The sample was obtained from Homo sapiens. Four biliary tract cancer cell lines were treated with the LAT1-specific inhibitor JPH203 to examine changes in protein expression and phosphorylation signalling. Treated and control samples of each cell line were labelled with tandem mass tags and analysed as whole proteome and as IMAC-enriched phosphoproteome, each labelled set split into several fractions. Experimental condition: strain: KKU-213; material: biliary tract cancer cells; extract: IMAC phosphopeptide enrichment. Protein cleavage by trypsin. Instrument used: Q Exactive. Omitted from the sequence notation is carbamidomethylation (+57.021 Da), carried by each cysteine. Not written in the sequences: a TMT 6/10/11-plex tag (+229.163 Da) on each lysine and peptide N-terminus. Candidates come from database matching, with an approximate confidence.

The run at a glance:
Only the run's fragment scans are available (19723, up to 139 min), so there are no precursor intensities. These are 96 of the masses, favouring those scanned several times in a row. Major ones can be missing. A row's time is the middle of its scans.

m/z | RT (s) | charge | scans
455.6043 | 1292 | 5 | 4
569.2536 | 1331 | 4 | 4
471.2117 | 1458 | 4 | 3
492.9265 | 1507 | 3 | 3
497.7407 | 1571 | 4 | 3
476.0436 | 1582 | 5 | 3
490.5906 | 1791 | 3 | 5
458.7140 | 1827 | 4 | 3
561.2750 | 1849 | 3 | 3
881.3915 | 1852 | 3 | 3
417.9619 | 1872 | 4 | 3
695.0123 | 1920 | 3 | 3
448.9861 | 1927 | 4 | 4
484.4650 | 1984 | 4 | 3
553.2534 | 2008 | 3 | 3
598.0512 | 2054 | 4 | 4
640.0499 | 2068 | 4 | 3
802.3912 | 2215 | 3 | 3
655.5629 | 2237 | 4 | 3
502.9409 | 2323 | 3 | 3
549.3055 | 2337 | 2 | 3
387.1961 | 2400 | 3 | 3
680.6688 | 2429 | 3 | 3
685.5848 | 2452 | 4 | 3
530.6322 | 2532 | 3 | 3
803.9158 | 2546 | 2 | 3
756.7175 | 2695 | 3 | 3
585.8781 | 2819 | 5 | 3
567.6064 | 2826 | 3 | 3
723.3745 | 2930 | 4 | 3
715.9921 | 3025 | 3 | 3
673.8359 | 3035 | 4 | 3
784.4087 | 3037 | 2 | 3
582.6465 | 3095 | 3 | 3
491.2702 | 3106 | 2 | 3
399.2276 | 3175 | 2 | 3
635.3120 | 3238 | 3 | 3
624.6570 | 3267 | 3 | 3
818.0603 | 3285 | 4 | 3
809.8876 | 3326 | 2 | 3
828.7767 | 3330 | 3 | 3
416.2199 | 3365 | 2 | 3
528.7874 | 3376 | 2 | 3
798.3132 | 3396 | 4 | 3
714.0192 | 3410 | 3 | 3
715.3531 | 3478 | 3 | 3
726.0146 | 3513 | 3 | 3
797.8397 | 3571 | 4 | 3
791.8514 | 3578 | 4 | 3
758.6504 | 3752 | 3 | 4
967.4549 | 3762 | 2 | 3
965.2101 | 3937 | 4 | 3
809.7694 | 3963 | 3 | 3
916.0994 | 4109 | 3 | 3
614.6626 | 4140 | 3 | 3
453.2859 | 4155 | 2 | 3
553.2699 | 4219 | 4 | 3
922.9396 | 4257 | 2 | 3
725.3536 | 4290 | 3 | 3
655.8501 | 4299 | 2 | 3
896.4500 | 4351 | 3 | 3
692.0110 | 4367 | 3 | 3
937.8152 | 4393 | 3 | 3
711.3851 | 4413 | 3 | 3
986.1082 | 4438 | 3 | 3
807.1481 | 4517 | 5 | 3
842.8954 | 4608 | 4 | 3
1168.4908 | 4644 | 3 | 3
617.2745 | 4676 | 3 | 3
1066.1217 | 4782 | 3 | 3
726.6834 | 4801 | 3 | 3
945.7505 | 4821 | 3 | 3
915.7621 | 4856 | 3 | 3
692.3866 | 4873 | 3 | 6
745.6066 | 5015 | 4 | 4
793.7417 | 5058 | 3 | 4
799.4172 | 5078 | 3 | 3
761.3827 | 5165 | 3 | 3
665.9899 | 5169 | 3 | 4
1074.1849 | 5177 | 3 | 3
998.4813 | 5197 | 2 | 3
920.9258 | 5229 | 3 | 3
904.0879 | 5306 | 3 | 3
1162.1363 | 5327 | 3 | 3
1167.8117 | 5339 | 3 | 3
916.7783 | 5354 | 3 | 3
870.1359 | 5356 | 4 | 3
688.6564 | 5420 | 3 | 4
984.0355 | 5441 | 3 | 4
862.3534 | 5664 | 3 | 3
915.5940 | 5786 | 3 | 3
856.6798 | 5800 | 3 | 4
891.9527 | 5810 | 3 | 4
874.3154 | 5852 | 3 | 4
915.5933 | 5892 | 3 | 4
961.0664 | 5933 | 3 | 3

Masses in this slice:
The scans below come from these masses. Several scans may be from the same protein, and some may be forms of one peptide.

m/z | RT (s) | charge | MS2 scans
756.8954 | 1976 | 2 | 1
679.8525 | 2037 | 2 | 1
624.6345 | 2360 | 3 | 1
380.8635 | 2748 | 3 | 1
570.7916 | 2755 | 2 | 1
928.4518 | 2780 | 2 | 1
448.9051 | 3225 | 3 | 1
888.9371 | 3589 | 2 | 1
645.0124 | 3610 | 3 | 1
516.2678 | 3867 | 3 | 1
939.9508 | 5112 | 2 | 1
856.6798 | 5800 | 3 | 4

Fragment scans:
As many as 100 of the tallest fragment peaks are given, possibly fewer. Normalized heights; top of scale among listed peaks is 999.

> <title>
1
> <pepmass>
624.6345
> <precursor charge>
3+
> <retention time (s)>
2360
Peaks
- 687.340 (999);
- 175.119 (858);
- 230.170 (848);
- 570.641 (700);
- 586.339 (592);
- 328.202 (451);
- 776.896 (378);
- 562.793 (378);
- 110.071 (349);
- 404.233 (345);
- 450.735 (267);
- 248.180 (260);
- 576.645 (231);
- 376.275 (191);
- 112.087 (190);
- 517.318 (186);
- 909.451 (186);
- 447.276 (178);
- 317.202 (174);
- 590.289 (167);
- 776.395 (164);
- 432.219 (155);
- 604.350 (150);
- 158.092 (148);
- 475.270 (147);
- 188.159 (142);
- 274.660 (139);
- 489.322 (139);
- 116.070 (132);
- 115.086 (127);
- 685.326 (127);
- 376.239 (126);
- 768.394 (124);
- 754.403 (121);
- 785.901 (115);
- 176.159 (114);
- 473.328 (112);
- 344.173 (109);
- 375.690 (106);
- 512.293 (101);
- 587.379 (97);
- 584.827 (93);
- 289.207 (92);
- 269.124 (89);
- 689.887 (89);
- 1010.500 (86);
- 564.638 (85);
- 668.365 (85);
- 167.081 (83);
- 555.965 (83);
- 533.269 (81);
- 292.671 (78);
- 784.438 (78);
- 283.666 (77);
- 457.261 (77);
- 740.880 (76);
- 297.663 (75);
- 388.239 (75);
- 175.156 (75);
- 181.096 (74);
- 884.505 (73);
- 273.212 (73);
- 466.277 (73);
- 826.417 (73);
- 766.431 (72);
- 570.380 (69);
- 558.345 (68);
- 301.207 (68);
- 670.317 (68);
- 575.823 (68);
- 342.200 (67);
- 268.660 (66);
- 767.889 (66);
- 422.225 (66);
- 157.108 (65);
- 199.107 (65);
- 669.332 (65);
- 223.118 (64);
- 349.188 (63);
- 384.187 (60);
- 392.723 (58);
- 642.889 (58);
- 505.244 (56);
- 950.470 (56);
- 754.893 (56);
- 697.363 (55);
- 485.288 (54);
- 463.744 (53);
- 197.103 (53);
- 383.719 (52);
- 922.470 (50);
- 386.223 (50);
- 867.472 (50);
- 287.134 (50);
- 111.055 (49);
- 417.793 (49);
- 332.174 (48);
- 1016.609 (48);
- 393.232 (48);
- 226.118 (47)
Top candidate: SSLSPT(ph)M(ox)RPGTGAER
ID confidence: 70%
Other possibilities: SSLS(ph)PTM(ox)RPGTGAER (prob. 30%)
From: Isoform 2 of Pre-mRNA-processing factor 40 homolog A (PRPF40A, O75400-2) (or a close relative)
What each peak is (first sequence):
687.34: y7
175.12: y1
230.17: intact tag
586.34: b4-H2O
404.23: b2
112.09: R-NH3 immonium
517.32: b3
317.20: b1
590.29: y6
432.22: y4
604.35: b4
158.09: y1-NH3
489.32: a3
376.24: a2
344.17: y7 2+
289.21: a1
533.27: y5
784.44: b6-H3PO4
826.42: y8-NH3
670.32: b10 2+
422.23: y8 2+
157.11: y1-H2O
669.33: y7-H2O
384.19: internal PGTGA
386.22: b2-H2O
287.13: y2-NH3

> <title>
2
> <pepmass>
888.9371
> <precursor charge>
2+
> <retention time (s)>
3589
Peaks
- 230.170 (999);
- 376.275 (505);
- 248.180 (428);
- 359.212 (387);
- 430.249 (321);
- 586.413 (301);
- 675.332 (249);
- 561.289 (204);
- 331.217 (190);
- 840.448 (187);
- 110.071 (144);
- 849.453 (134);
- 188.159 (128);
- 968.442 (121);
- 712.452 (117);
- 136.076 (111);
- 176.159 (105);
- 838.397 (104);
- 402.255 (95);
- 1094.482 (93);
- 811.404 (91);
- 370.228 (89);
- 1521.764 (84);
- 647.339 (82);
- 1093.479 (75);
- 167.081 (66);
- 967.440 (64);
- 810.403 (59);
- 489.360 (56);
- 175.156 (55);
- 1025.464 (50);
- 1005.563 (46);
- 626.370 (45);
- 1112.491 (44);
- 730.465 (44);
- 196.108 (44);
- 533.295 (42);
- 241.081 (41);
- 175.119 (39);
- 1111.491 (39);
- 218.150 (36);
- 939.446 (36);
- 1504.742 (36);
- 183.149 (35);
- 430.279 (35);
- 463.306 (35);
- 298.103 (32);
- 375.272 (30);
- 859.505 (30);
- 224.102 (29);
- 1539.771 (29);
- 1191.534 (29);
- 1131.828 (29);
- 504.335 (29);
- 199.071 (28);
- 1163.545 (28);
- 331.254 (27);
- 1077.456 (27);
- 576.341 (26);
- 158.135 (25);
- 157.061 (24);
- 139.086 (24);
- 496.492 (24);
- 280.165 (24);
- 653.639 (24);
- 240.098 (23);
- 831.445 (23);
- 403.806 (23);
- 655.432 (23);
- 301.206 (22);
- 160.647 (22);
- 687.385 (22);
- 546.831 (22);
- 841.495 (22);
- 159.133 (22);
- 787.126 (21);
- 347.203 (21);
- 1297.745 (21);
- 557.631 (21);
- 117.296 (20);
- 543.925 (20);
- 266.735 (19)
Top candidate: EAMNYEGS(ph)PIK
ID confidence: 99%
From: Nucleophosmin (NPM1, P06748)
What each peak is:
230.17: intact tag
376.28: y1
359.21: b1
430.25: b2
586.41: y3
675.33: b4
561.29: b3
331.22: a1
712.45: y5-H3PO4
136.08: Y immonium
838.40: b5
402.26: a2
1094.48: b8-H3PO4 13C
647.34: a4
1093.48: b8-H3PO4
967.44: b6
810.40: a5
489.36: y2
533.30: a3
939.45: a6
655.43: y4-H3PO4
841.50: y6-H3PO4

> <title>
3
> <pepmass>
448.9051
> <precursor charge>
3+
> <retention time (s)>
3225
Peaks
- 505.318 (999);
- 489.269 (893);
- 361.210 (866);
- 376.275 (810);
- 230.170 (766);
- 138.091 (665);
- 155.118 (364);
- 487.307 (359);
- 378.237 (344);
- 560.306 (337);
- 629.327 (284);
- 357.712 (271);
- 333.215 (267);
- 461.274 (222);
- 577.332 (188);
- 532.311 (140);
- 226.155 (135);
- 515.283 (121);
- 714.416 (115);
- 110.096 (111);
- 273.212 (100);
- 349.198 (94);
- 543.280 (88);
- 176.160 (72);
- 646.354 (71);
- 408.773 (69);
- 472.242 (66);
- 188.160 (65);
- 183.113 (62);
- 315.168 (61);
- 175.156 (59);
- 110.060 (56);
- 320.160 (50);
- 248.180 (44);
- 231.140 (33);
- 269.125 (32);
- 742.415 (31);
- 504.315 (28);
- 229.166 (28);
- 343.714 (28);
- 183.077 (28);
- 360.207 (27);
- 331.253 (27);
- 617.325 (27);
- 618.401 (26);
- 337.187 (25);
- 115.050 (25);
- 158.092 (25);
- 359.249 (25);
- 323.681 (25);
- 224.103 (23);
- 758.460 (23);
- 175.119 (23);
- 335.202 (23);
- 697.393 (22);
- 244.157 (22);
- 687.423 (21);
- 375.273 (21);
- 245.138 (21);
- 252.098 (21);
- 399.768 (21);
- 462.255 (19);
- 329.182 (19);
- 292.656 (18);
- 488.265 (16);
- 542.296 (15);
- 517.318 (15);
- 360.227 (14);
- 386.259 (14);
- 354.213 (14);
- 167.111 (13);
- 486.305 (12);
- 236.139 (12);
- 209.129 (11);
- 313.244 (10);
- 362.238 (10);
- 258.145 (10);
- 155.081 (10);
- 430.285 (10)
Top candidate: MQAS(ph)IEK
ID confidence: 99%
From: Nucleophosmin (NPM1, P06748)
What each peak is:
505.32: y2
489.27: b2
361.21: b1
376.28: y1
230.17: intact tag
487.31: y2-H2O
560.31: b3
629.33: b4-H3PO4
333.22: a1
461.27: a2
532.31: a3
543.28: b3-NH3
472.24: b2-NH3
742.42: b5-H3PO4
618.40: y3
359.25: y1-NH3
758.46: y5-H3PO4
244.16: y2-H2O 2+
687.42: y4-H3PO4
542.30: b3-H2O

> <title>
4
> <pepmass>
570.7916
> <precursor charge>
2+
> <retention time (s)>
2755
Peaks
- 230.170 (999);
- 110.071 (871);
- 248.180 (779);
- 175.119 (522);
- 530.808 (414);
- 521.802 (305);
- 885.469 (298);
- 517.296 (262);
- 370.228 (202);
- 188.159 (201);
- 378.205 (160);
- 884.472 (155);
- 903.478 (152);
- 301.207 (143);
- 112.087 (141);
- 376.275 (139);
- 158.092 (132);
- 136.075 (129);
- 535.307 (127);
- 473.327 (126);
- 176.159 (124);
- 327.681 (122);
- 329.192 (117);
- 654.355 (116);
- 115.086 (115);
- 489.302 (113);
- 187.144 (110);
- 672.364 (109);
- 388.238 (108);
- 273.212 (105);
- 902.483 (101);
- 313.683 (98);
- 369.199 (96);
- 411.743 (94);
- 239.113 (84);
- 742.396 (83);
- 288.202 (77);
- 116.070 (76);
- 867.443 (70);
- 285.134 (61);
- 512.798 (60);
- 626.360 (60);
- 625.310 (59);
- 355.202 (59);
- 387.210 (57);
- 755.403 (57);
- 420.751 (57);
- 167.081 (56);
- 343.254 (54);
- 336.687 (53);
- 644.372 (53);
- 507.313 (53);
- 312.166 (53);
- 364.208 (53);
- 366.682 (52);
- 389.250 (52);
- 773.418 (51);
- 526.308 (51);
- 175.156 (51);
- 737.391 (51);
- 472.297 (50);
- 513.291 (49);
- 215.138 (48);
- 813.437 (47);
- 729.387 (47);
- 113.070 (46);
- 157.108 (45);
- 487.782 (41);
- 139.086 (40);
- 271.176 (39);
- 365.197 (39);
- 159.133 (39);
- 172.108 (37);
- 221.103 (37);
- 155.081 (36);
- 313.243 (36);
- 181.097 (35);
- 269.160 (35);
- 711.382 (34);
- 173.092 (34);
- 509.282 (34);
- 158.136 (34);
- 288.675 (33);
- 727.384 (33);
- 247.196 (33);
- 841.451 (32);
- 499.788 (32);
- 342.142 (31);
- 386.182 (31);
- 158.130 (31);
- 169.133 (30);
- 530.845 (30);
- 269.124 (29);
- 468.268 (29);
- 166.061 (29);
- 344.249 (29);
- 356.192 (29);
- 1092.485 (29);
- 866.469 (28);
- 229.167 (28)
Top candidate: AS(ph)FHTIR
ID confidence: 90%
Other possibilities: ASFHT(ph)IR (prob. 10%)
From: ELL-associated factor 1 (EAF1, Q96JC9)
What each peak is (first sequence):
230.17: intact tag
110.07: H immonium
175.12: y1
521.80: precursor-H3PO4 2+
517.30: b3-H3PO4
370.23: b2-H3PO4
378.21: b5-H3PO4 2+
301.21: b1
112.09: R-NH3 immonium
158.09: y1-NH3
327.68: b4-H3PO4 2+
654.36: b4-H3PO4
273.21: a1
742.40: y6-H3PO4
288.20: y2
755.40: b5-H3PO4
389.25: y3
526.31: y4
157.11: y1-H2O
271.18: y2-NH3
509.28: y4-NH3
386.18: internal FHT

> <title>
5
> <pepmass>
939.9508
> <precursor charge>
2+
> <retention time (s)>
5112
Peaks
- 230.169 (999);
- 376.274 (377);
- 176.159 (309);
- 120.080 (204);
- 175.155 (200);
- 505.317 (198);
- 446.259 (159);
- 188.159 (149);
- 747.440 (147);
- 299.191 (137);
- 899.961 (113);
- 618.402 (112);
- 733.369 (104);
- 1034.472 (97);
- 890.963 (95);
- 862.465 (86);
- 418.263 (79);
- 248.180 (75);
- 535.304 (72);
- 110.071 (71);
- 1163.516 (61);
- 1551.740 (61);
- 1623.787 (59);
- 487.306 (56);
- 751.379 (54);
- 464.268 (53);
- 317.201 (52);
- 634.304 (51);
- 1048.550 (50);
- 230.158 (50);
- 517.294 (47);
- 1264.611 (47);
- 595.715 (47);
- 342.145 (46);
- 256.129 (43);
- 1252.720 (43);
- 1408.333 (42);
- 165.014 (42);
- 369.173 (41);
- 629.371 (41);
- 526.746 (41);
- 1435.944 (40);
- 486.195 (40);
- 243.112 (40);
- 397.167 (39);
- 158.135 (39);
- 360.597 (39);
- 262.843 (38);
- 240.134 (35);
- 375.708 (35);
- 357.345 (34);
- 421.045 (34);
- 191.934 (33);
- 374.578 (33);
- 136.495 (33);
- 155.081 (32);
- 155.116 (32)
Top candidate: SFAS(ph)EWDEIEK
ID confidence: 65%
Other possibilities: S(ph)FASEWDEIEK (prob. 35%)
From: Ankyrin repeat and SAM domain-containing protein 1A (ANKS1A, Q92625)
What each peak is (first sequence):
230.17: intact tag
376.27: y1
120.08: F immonium
505.32: y2
446.26: b2-H2O
747.44: y4
618.40: y3
733.37: b5-H3PO4
1034.47: b7-H3PO4
890.96: precursor-H3PO4 2+
862.47: y5
535.30: b3
1163.52: b8-H3PO4
487.31: y2-H2O
464.27: b2
317.20: b1
1048.55: y6
517.29: b3-H2O

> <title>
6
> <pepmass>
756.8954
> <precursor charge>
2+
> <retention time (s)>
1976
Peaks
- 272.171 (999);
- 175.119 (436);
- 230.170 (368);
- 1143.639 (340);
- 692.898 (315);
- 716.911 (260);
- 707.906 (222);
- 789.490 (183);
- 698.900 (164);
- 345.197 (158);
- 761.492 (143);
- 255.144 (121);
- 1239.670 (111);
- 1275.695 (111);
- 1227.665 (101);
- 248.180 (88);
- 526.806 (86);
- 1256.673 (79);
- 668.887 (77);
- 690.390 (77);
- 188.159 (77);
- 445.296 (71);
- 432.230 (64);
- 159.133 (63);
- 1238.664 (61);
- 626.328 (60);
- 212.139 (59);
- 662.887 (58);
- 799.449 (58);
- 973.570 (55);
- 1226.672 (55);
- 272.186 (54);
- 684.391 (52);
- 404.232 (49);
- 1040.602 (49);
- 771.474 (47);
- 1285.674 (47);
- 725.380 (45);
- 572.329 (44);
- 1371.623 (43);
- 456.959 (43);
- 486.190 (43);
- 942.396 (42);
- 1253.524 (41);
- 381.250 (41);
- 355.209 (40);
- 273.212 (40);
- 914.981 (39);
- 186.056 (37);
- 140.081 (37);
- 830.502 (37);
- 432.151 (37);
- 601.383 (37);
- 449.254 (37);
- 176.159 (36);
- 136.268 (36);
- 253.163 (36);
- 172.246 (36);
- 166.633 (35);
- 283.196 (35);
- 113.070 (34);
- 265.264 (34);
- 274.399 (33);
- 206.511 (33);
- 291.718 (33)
Top candidate: DSKPSST(ph)PR
ID confidence: 98%
From: Nucleophosmin (NPM1, P06748)
What each peak is:
272.17: y2
175.12: y1
230.17: intact tag
1143.64: b7-H3PO4
707.91: precursor-H3PO4 2+
789.49: b3
345.20: b1
761.49: a3
255.14: y2-NH3
445.30: internal SK
432.23: b2
626.33: y6-H3PO4
973.57: b5
404.23: a2
771.47: b3-H2O
572.33: b7-H3PO4 2+
355.21: y3-H3PO4

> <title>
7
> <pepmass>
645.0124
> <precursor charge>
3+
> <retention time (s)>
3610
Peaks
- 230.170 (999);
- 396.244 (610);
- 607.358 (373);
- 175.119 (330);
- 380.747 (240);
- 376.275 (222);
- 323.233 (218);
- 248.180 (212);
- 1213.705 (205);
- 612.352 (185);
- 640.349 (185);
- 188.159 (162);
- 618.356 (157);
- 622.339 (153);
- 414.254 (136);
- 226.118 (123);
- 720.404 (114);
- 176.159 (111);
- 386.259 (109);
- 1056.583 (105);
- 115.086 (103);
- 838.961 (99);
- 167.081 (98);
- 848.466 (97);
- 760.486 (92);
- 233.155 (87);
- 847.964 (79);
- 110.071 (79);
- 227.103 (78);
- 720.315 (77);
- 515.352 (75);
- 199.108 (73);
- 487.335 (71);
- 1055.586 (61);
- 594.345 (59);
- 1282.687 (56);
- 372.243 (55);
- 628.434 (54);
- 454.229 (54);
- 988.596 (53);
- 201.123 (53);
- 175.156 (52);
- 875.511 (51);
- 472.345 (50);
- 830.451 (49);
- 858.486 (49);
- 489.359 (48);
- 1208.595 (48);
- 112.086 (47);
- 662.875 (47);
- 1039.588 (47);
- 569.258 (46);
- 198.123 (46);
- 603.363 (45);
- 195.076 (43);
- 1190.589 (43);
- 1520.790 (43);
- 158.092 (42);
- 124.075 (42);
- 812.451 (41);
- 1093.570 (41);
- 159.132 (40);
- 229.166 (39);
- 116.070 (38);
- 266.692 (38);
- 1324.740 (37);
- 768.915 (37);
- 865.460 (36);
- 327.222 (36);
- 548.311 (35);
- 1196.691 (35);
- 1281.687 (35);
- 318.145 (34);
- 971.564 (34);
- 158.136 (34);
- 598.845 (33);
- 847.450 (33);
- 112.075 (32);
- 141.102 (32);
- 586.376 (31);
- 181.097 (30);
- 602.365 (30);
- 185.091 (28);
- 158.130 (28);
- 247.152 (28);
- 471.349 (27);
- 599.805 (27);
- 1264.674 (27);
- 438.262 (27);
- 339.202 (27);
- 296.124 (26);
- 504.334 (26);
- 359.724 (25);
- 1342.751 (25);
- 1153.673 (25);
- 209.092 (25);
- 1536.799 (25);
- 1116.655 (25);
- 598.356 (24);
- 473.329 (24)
Top candidate: PS(ph)PEPQLDDIKR
ID confidence: 99%
From: ELL-associated factor 1 (EAF1, Q96JC9)
What each peak is:
230.17: intact tag
396.24: b2-H3PO4
607.36: y8 2+
175.12: y1
380.75: y4 2+
323.23: y3 2+
1213.71: y8
612.35: precursor-H3PO4 3+
622.34: b4-H3PO4
720.40: y10 2+
760.49: y4
720.32: b4
515.35: y2-NH3
628.43: y3-NH3
454.23: internal PQLD
988.60: y6
875.51: y5
858.49: y5-NH3
112.09: R-NH3 immonium
662.88: y9-H2O 2+
569.26: internal PQLDD
1190.59: b9-H3PO4
158.09: y1-NH3
266.69: y2 2+
1324.74: y9-H2O
327.22: b1
1196.69: y8-NH3
971.56: y6-NH3
598.85: y8-NH3 2+
847.45: b6-H3PO4
586.38: internal DIK
438.26: y5 2+
339.20: internal PQL
1342.75: y9
1116.66: y7
598.36: y8-H2O 2+

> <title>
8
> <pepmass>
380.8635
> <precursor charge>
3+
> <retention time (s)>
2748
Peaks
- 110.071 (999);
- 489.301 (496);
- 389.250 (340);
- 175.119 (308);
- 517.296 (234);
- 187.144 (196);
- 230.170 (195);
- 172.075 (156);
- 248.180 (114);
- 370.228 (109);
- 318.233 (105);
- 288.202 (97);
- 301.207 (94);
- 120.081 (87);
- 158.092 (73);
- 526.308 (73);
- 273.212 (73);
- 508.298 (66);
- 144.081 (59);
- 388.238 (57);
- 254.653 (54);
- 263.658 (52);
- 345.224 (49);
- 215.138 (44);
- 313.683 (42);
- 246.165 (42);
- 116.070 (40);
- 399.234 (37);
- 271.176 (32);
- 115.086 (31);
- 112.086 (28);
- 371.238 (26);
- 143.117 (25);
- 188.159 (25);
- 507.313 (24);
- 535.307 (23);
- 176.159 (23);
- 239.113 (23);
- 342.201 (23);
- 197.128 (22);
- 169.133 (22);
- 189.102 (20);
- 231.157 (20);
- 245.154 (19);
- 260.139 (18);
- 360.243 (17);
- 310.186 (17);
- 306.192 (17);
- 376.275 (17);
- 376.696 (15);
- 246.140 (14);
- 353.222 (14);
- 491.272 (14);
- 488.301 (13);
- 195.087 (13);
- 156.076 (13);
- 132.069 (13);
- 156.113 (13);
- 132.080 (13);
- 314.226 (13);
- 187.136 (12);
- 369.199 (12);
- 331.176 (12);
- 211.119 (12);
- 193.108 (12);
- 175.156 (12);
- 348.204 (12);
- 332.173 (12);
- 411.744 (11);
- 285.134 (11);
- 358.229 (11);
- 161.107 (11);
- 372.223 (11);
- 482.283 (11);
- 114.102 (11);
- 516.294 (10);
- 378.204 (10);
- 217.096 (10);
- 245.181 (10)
The same neutral mass as scan 4, at another charge and at about the same time. Shared peaks include scan 4's b1, y1, y2, y3 and y4.
Top candidate: AS(ph)FHTIR
ID confidence: 99%
From: ELL-associated factor 1 (EAF1, Q96JC9)
What each peak is:
110.07: H immonium
389.25: y3
175.12: y1
517.30: b3-H3PO4
187.14: internal TI-CO
230.17: intact tag
370.23: b2-H3PO4
288.20: y2
301.21: b1
120.08: F immonium
158.09: y1-NH3
526.31: y4
273.21: a1
508.30: y4-H2O
254.65: y4-H2O 2+
263.66: y4 2+
215.14: internal TI
271.18: y2-NH3
112.09: R-NH3 immonium
371.24: y3-H2O
239.11: internal HT
197.13: internal TI-H2O
211.12: internal HT-CO
348.20: precursor-H3PO4 3+
285.13: internal FH
372.22: y3-NH3
378.20: b5-H3PO4 2+

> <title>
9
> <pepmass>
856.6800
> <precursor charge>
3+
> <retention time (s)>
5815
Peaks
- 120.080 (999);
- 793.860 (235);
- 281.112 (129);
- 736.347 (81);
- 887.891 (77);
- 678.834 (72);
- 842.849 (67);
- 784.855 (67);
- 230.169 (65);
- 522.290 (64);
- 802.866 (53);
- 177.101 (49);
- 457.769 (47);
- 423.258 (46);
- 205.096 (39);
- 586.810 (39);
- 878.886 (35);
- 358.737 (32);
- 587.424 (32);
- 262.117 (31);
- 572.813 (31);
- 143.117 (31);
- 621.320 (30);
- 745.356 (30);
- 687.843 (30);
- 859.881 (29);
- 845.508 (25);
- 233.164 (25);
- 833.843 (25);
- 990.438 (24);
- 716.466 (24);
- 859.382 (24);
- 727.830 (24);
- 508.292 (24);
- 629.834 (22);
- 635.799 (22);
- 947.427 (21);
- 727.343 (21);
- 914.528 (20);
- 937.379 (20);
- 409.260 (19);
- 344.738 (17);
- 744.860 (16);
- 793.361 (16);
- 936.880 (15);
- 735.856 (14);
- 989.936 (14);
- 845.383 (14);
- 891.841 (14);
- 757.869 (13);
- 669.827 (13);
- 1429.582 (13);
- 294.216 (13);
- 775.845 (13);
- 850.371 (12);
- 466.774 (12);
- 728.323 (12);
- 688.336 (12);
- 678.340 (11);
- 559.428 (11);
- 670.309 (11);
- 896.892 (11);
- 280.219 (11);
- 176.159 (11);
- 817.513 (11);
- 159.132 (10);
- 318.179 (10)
Top candidate: KEES(ph)EES(ph)DDDMGFGLFD
ID confidence: 99%
From: Large ribosomal subunit protein P2 (RPLP2, P05387) (or a close relative)
What each peak is:
120.08: F immonium
281.11: y2
842.85: b10-H3PO4 2+
230.17: intact tag
522.29: b5-H3PO4 2+
177.10: internal GF-CO
457.77: b4-H3PO4 2+
423.26: b3 2+
205.10: internal GF
586.81: b6-H3PO4 2+
358.74: b2 2+
587.42: b1
262.12: internal GFG
845.51: b3
716.47: b2
635.80: b6 2+
914.53: b4-H3PO4
937.38: b12-H3PO4 2+ 13C
936.88: b12-H3PO4 2+
891.84: b10 2+
294.22: b1 2+
559.43: a1
670.31: b7-H3PO4 2+
817.51: a3
318.18: internal FGL

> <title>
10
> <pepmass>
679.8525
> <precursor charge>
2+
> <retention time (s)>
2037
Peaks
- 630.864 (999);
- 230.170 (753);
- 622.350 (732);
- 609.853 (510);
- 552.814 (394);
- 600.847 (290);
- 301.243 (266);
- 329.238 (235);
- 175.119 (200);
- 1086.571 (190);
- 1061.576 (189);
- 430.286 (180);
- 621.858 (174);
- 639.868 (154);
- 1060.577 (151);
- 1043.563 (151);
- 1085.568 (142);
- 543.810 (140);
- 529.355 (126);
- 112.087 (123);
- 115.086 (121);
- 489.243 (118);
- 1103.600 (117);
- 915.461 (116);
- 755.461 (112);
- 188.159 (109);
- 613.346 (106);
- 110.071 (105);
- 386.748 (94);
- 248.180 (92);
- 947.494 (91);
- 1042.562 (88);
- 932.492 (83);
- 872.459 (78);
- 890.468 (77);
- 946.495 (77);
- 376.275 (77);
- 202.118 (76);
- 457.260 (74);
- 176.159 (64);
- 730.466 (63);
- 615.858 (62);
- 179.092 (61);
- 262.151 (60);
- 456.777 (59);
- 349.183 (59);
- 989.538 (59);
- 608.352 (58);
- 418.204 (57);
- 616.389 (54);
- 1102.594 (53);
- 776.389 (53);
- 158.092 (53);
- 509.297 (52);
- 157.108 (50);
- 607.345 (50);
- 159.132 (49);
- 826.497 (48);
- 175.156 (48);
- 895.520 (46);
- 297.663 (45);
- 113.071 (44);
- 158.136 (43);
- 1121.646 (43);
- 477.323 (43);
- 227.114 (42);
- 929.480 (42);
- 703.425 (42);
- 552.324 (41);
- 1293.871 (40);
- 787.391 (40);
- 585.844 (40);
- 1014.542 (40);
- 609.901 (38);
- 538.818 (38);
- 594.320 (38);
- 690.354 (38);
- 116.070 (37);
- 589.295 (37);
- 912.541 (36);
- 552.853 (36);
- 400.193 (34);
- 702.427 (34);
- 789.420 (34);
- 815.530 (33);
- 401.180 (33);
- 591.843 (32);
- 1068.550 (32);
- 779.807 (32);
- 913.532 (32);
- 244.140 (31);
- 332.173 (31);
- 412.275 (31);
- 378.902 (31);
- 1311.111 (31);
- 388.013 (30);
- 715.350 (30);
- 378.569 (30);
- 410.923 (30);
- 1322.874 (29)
Top candidate: VTVSRAS(ph)SSR
ID confidence: 65%
Other possibilities: VTVSRASSS(ph)R (prob. 25%); VTVSRASS(ph)SR (prob. 5%)
From: Lamin-B1 (LMNB1, P20700)
What each peak is (first sequence):
630.86: precursor-H3PO4 2+
230.17: intact tag
301.24: a1
329.24: b1
175.12: y1
430.29: b2
543.81: b9-H3PO4 2+
529.36: b3
112.09: R-NH3 immonium
489.24: y5-H3PO4
755.46: b5-NH3
386.75: b5 2+
932.49: y9-H3PO4
262.15: y2
456.78: b7-H3PO4 2+
349.18: y3
418.20: y4-H3PO4
616.39: b4
158.09: y1-NH3
157.11: y1-H2O
826.50: b6-NH3
912.54: b7-H3PO4
244.14: y2-H2O
412.28: b2-H2O

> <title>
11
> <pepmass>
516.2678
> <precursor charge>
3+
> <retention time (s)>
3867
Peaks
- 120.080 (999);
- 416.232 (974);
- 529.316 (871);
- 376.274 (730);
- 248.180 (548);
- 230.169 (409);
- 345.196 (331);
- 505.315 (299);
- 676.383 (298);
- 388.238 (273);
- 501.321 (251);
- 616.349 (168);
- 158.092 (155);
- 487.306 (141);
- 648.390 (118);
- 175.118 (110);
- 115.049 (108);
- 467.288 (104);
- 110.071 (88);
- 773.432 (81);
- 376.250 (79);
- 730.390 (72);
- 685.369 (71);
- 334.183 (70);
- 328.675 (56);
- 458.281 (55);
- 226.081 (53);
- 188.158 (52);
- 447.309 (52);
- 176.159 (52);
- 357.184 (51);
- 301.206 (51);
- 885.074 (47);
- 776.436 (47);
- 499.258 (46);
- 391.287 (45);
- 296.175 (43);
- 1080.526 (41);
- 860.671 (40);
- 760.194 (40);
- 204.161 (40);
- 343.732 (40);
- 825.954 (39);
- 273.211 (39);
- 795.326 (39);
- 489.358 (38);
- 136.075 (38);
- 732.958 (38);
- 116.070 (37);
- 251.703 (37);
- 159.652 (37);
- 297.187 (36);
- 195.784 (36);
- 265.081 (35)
Top candidate: DALFAS(ph)QEK
ID confidence: 99%
From: Peroxisomal biogenesis factor 19 (PEX19, P40855)
What each peak is:
120.08: F immonium
416.23: b2
529.32: b3
376.27: y1
230.17: intact tag
345.20: b1
505.32: y2
676.38: b4
388.24: a2
501.32: a3
616.35: y3-NH3
487.31: y2-H2O
648.39: a4
773.43: y5-H3PO4

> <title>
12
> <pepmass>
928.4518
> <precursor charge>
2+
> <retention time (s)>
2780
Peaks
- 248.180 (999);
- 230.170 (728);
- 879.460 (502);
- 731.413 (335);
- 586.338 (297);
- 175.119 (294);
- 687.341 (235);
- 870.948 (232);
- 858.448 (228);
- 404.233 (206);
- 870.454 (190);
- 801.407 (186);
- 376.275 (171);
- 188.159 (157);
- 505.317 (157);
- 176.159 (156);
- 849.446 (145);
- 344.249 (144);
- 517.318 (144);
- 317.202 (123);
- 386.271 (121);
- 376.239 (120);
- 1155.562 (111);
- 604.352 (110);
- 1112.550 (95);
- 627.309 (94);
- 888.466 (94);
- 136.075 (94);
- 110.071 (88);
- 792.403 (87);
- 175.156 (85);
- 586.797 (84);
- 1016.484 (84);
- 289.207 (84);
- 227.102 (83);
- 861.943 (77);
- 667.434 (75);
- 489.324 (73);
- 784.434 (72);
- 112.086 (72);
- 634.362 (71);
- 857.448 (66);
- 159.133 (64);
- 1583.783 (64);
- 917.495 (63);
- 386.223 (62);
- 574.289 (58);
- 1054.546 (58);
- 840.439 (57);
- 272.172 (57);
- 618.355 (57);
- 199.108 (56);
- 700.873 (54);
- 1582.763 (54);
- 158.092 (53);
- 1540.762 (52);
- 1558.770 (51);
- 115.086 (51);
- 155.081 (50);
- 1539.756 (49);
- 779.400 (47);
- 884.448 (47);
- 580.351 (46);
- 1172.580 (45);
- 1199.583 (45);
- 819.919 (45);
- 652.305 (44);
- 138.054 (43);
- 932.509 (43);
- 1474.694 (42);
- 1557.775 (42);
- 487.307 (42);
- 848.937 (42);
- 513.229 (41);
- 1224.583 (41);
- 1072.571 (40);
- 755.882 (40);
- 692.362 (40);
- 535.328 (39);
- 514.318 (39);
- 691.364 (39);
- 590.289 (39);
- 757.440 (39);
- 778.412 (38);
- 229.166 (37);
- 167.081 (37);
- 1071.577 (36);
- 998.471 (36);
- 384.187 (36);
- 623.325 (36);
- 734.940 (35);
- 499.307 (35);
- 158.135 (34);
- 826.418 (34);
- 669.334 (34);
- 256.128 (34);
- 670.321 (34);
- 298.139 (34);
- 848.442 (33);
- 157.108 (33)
Top candidate: SSLS(ph)PTMRPGTGAER
ID confidence: 99%
From: Isoform 2 of Pre-mRNA-processing factor 40 homolog A (PRPF40A, O75400-2) (or a close relative)
What each peak is:
230.17: intact tag
879.46: precursor-H3PO4 2+
586.34: b4-H3PO4
175.12: y1
687.34: y7
404.23: b2
517.32: b3
317.20: b1
376.24: a2
1155.56: y11-NH3
792.40: b14-H3PO4 2+
586.80: y11 2+
289.21: a1
489.32: a3
784.43: b6-H3PO4
112.09: R-NH3 immonium
386.22: b2-H2O
158.09: y1-NH3
1172.58: y11
513.23: internal PGTGAE
1072.57: b8-H3PO4 13C
692.36: b12-H3PO4 2+
590.29: y6
1071.58: b8-H3PO4
384.19: internal PGTGA
499.31: b3-H2O
826.42: y8-NH3
669.33: y7-H2O
256.13: internal PGT
670.32: y7-NH3
157.11: y1-H2O

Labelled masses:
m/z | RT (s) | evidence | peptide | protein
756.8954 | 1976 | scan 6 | DSKPSST(ph)PR | NPM1
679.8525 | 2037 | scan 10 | VTVSRAS(ph)SSR (site uncertain) | LMNB1
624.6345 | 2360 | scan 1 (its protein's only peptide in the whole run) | SSLSPT(ph)M(ox)RPGTGAER (site uncertain) | PRPF40A (or a close relative) (rests on one peptide)
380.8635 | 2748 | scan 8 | AS(ph)FHTIR | EAF1
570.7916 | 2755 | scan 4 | AS(ph)FHTIR (site uncertain) | EAF1
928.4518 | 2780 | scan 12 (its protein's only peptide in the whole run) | SSLS(ph)PTMRPGTGAER | PRPF40A (or a close relative) (rests on one peptide)
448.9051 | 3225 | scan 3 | MQAS(ph)IEK | NPM1
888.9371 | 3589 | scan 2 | EAMNYEGS(ph)PIK | NPM1
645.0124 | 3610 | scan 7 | PS(ph)PEPQLDDIKR | EAF1
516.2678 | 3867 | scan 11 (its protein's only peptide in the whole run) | DALFAS(ph)QEK | PEX19 (rests on one peptide)
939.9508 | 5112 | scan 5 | SFAS(ph)EWDEIEK (site uncertain) | ANKS1A
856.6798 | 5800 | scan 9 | KEES(ph)EES(ph)DDDMGFGLFD | RPLP2 (or a close relative)

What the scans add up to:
- Scans 2, 3 and 6: 3 peptides of Nucleophosmin (NPM1, P06748). These scans cover residues 63-73, 213-221 and 251-257 of its 294 residues.
- Scans 4, 7 and 8: 2 peptides of ELL-associated factor 1 (EAF1, Q96JC9). These scans cover residues 28-34 and 164-175 of its 268 residues.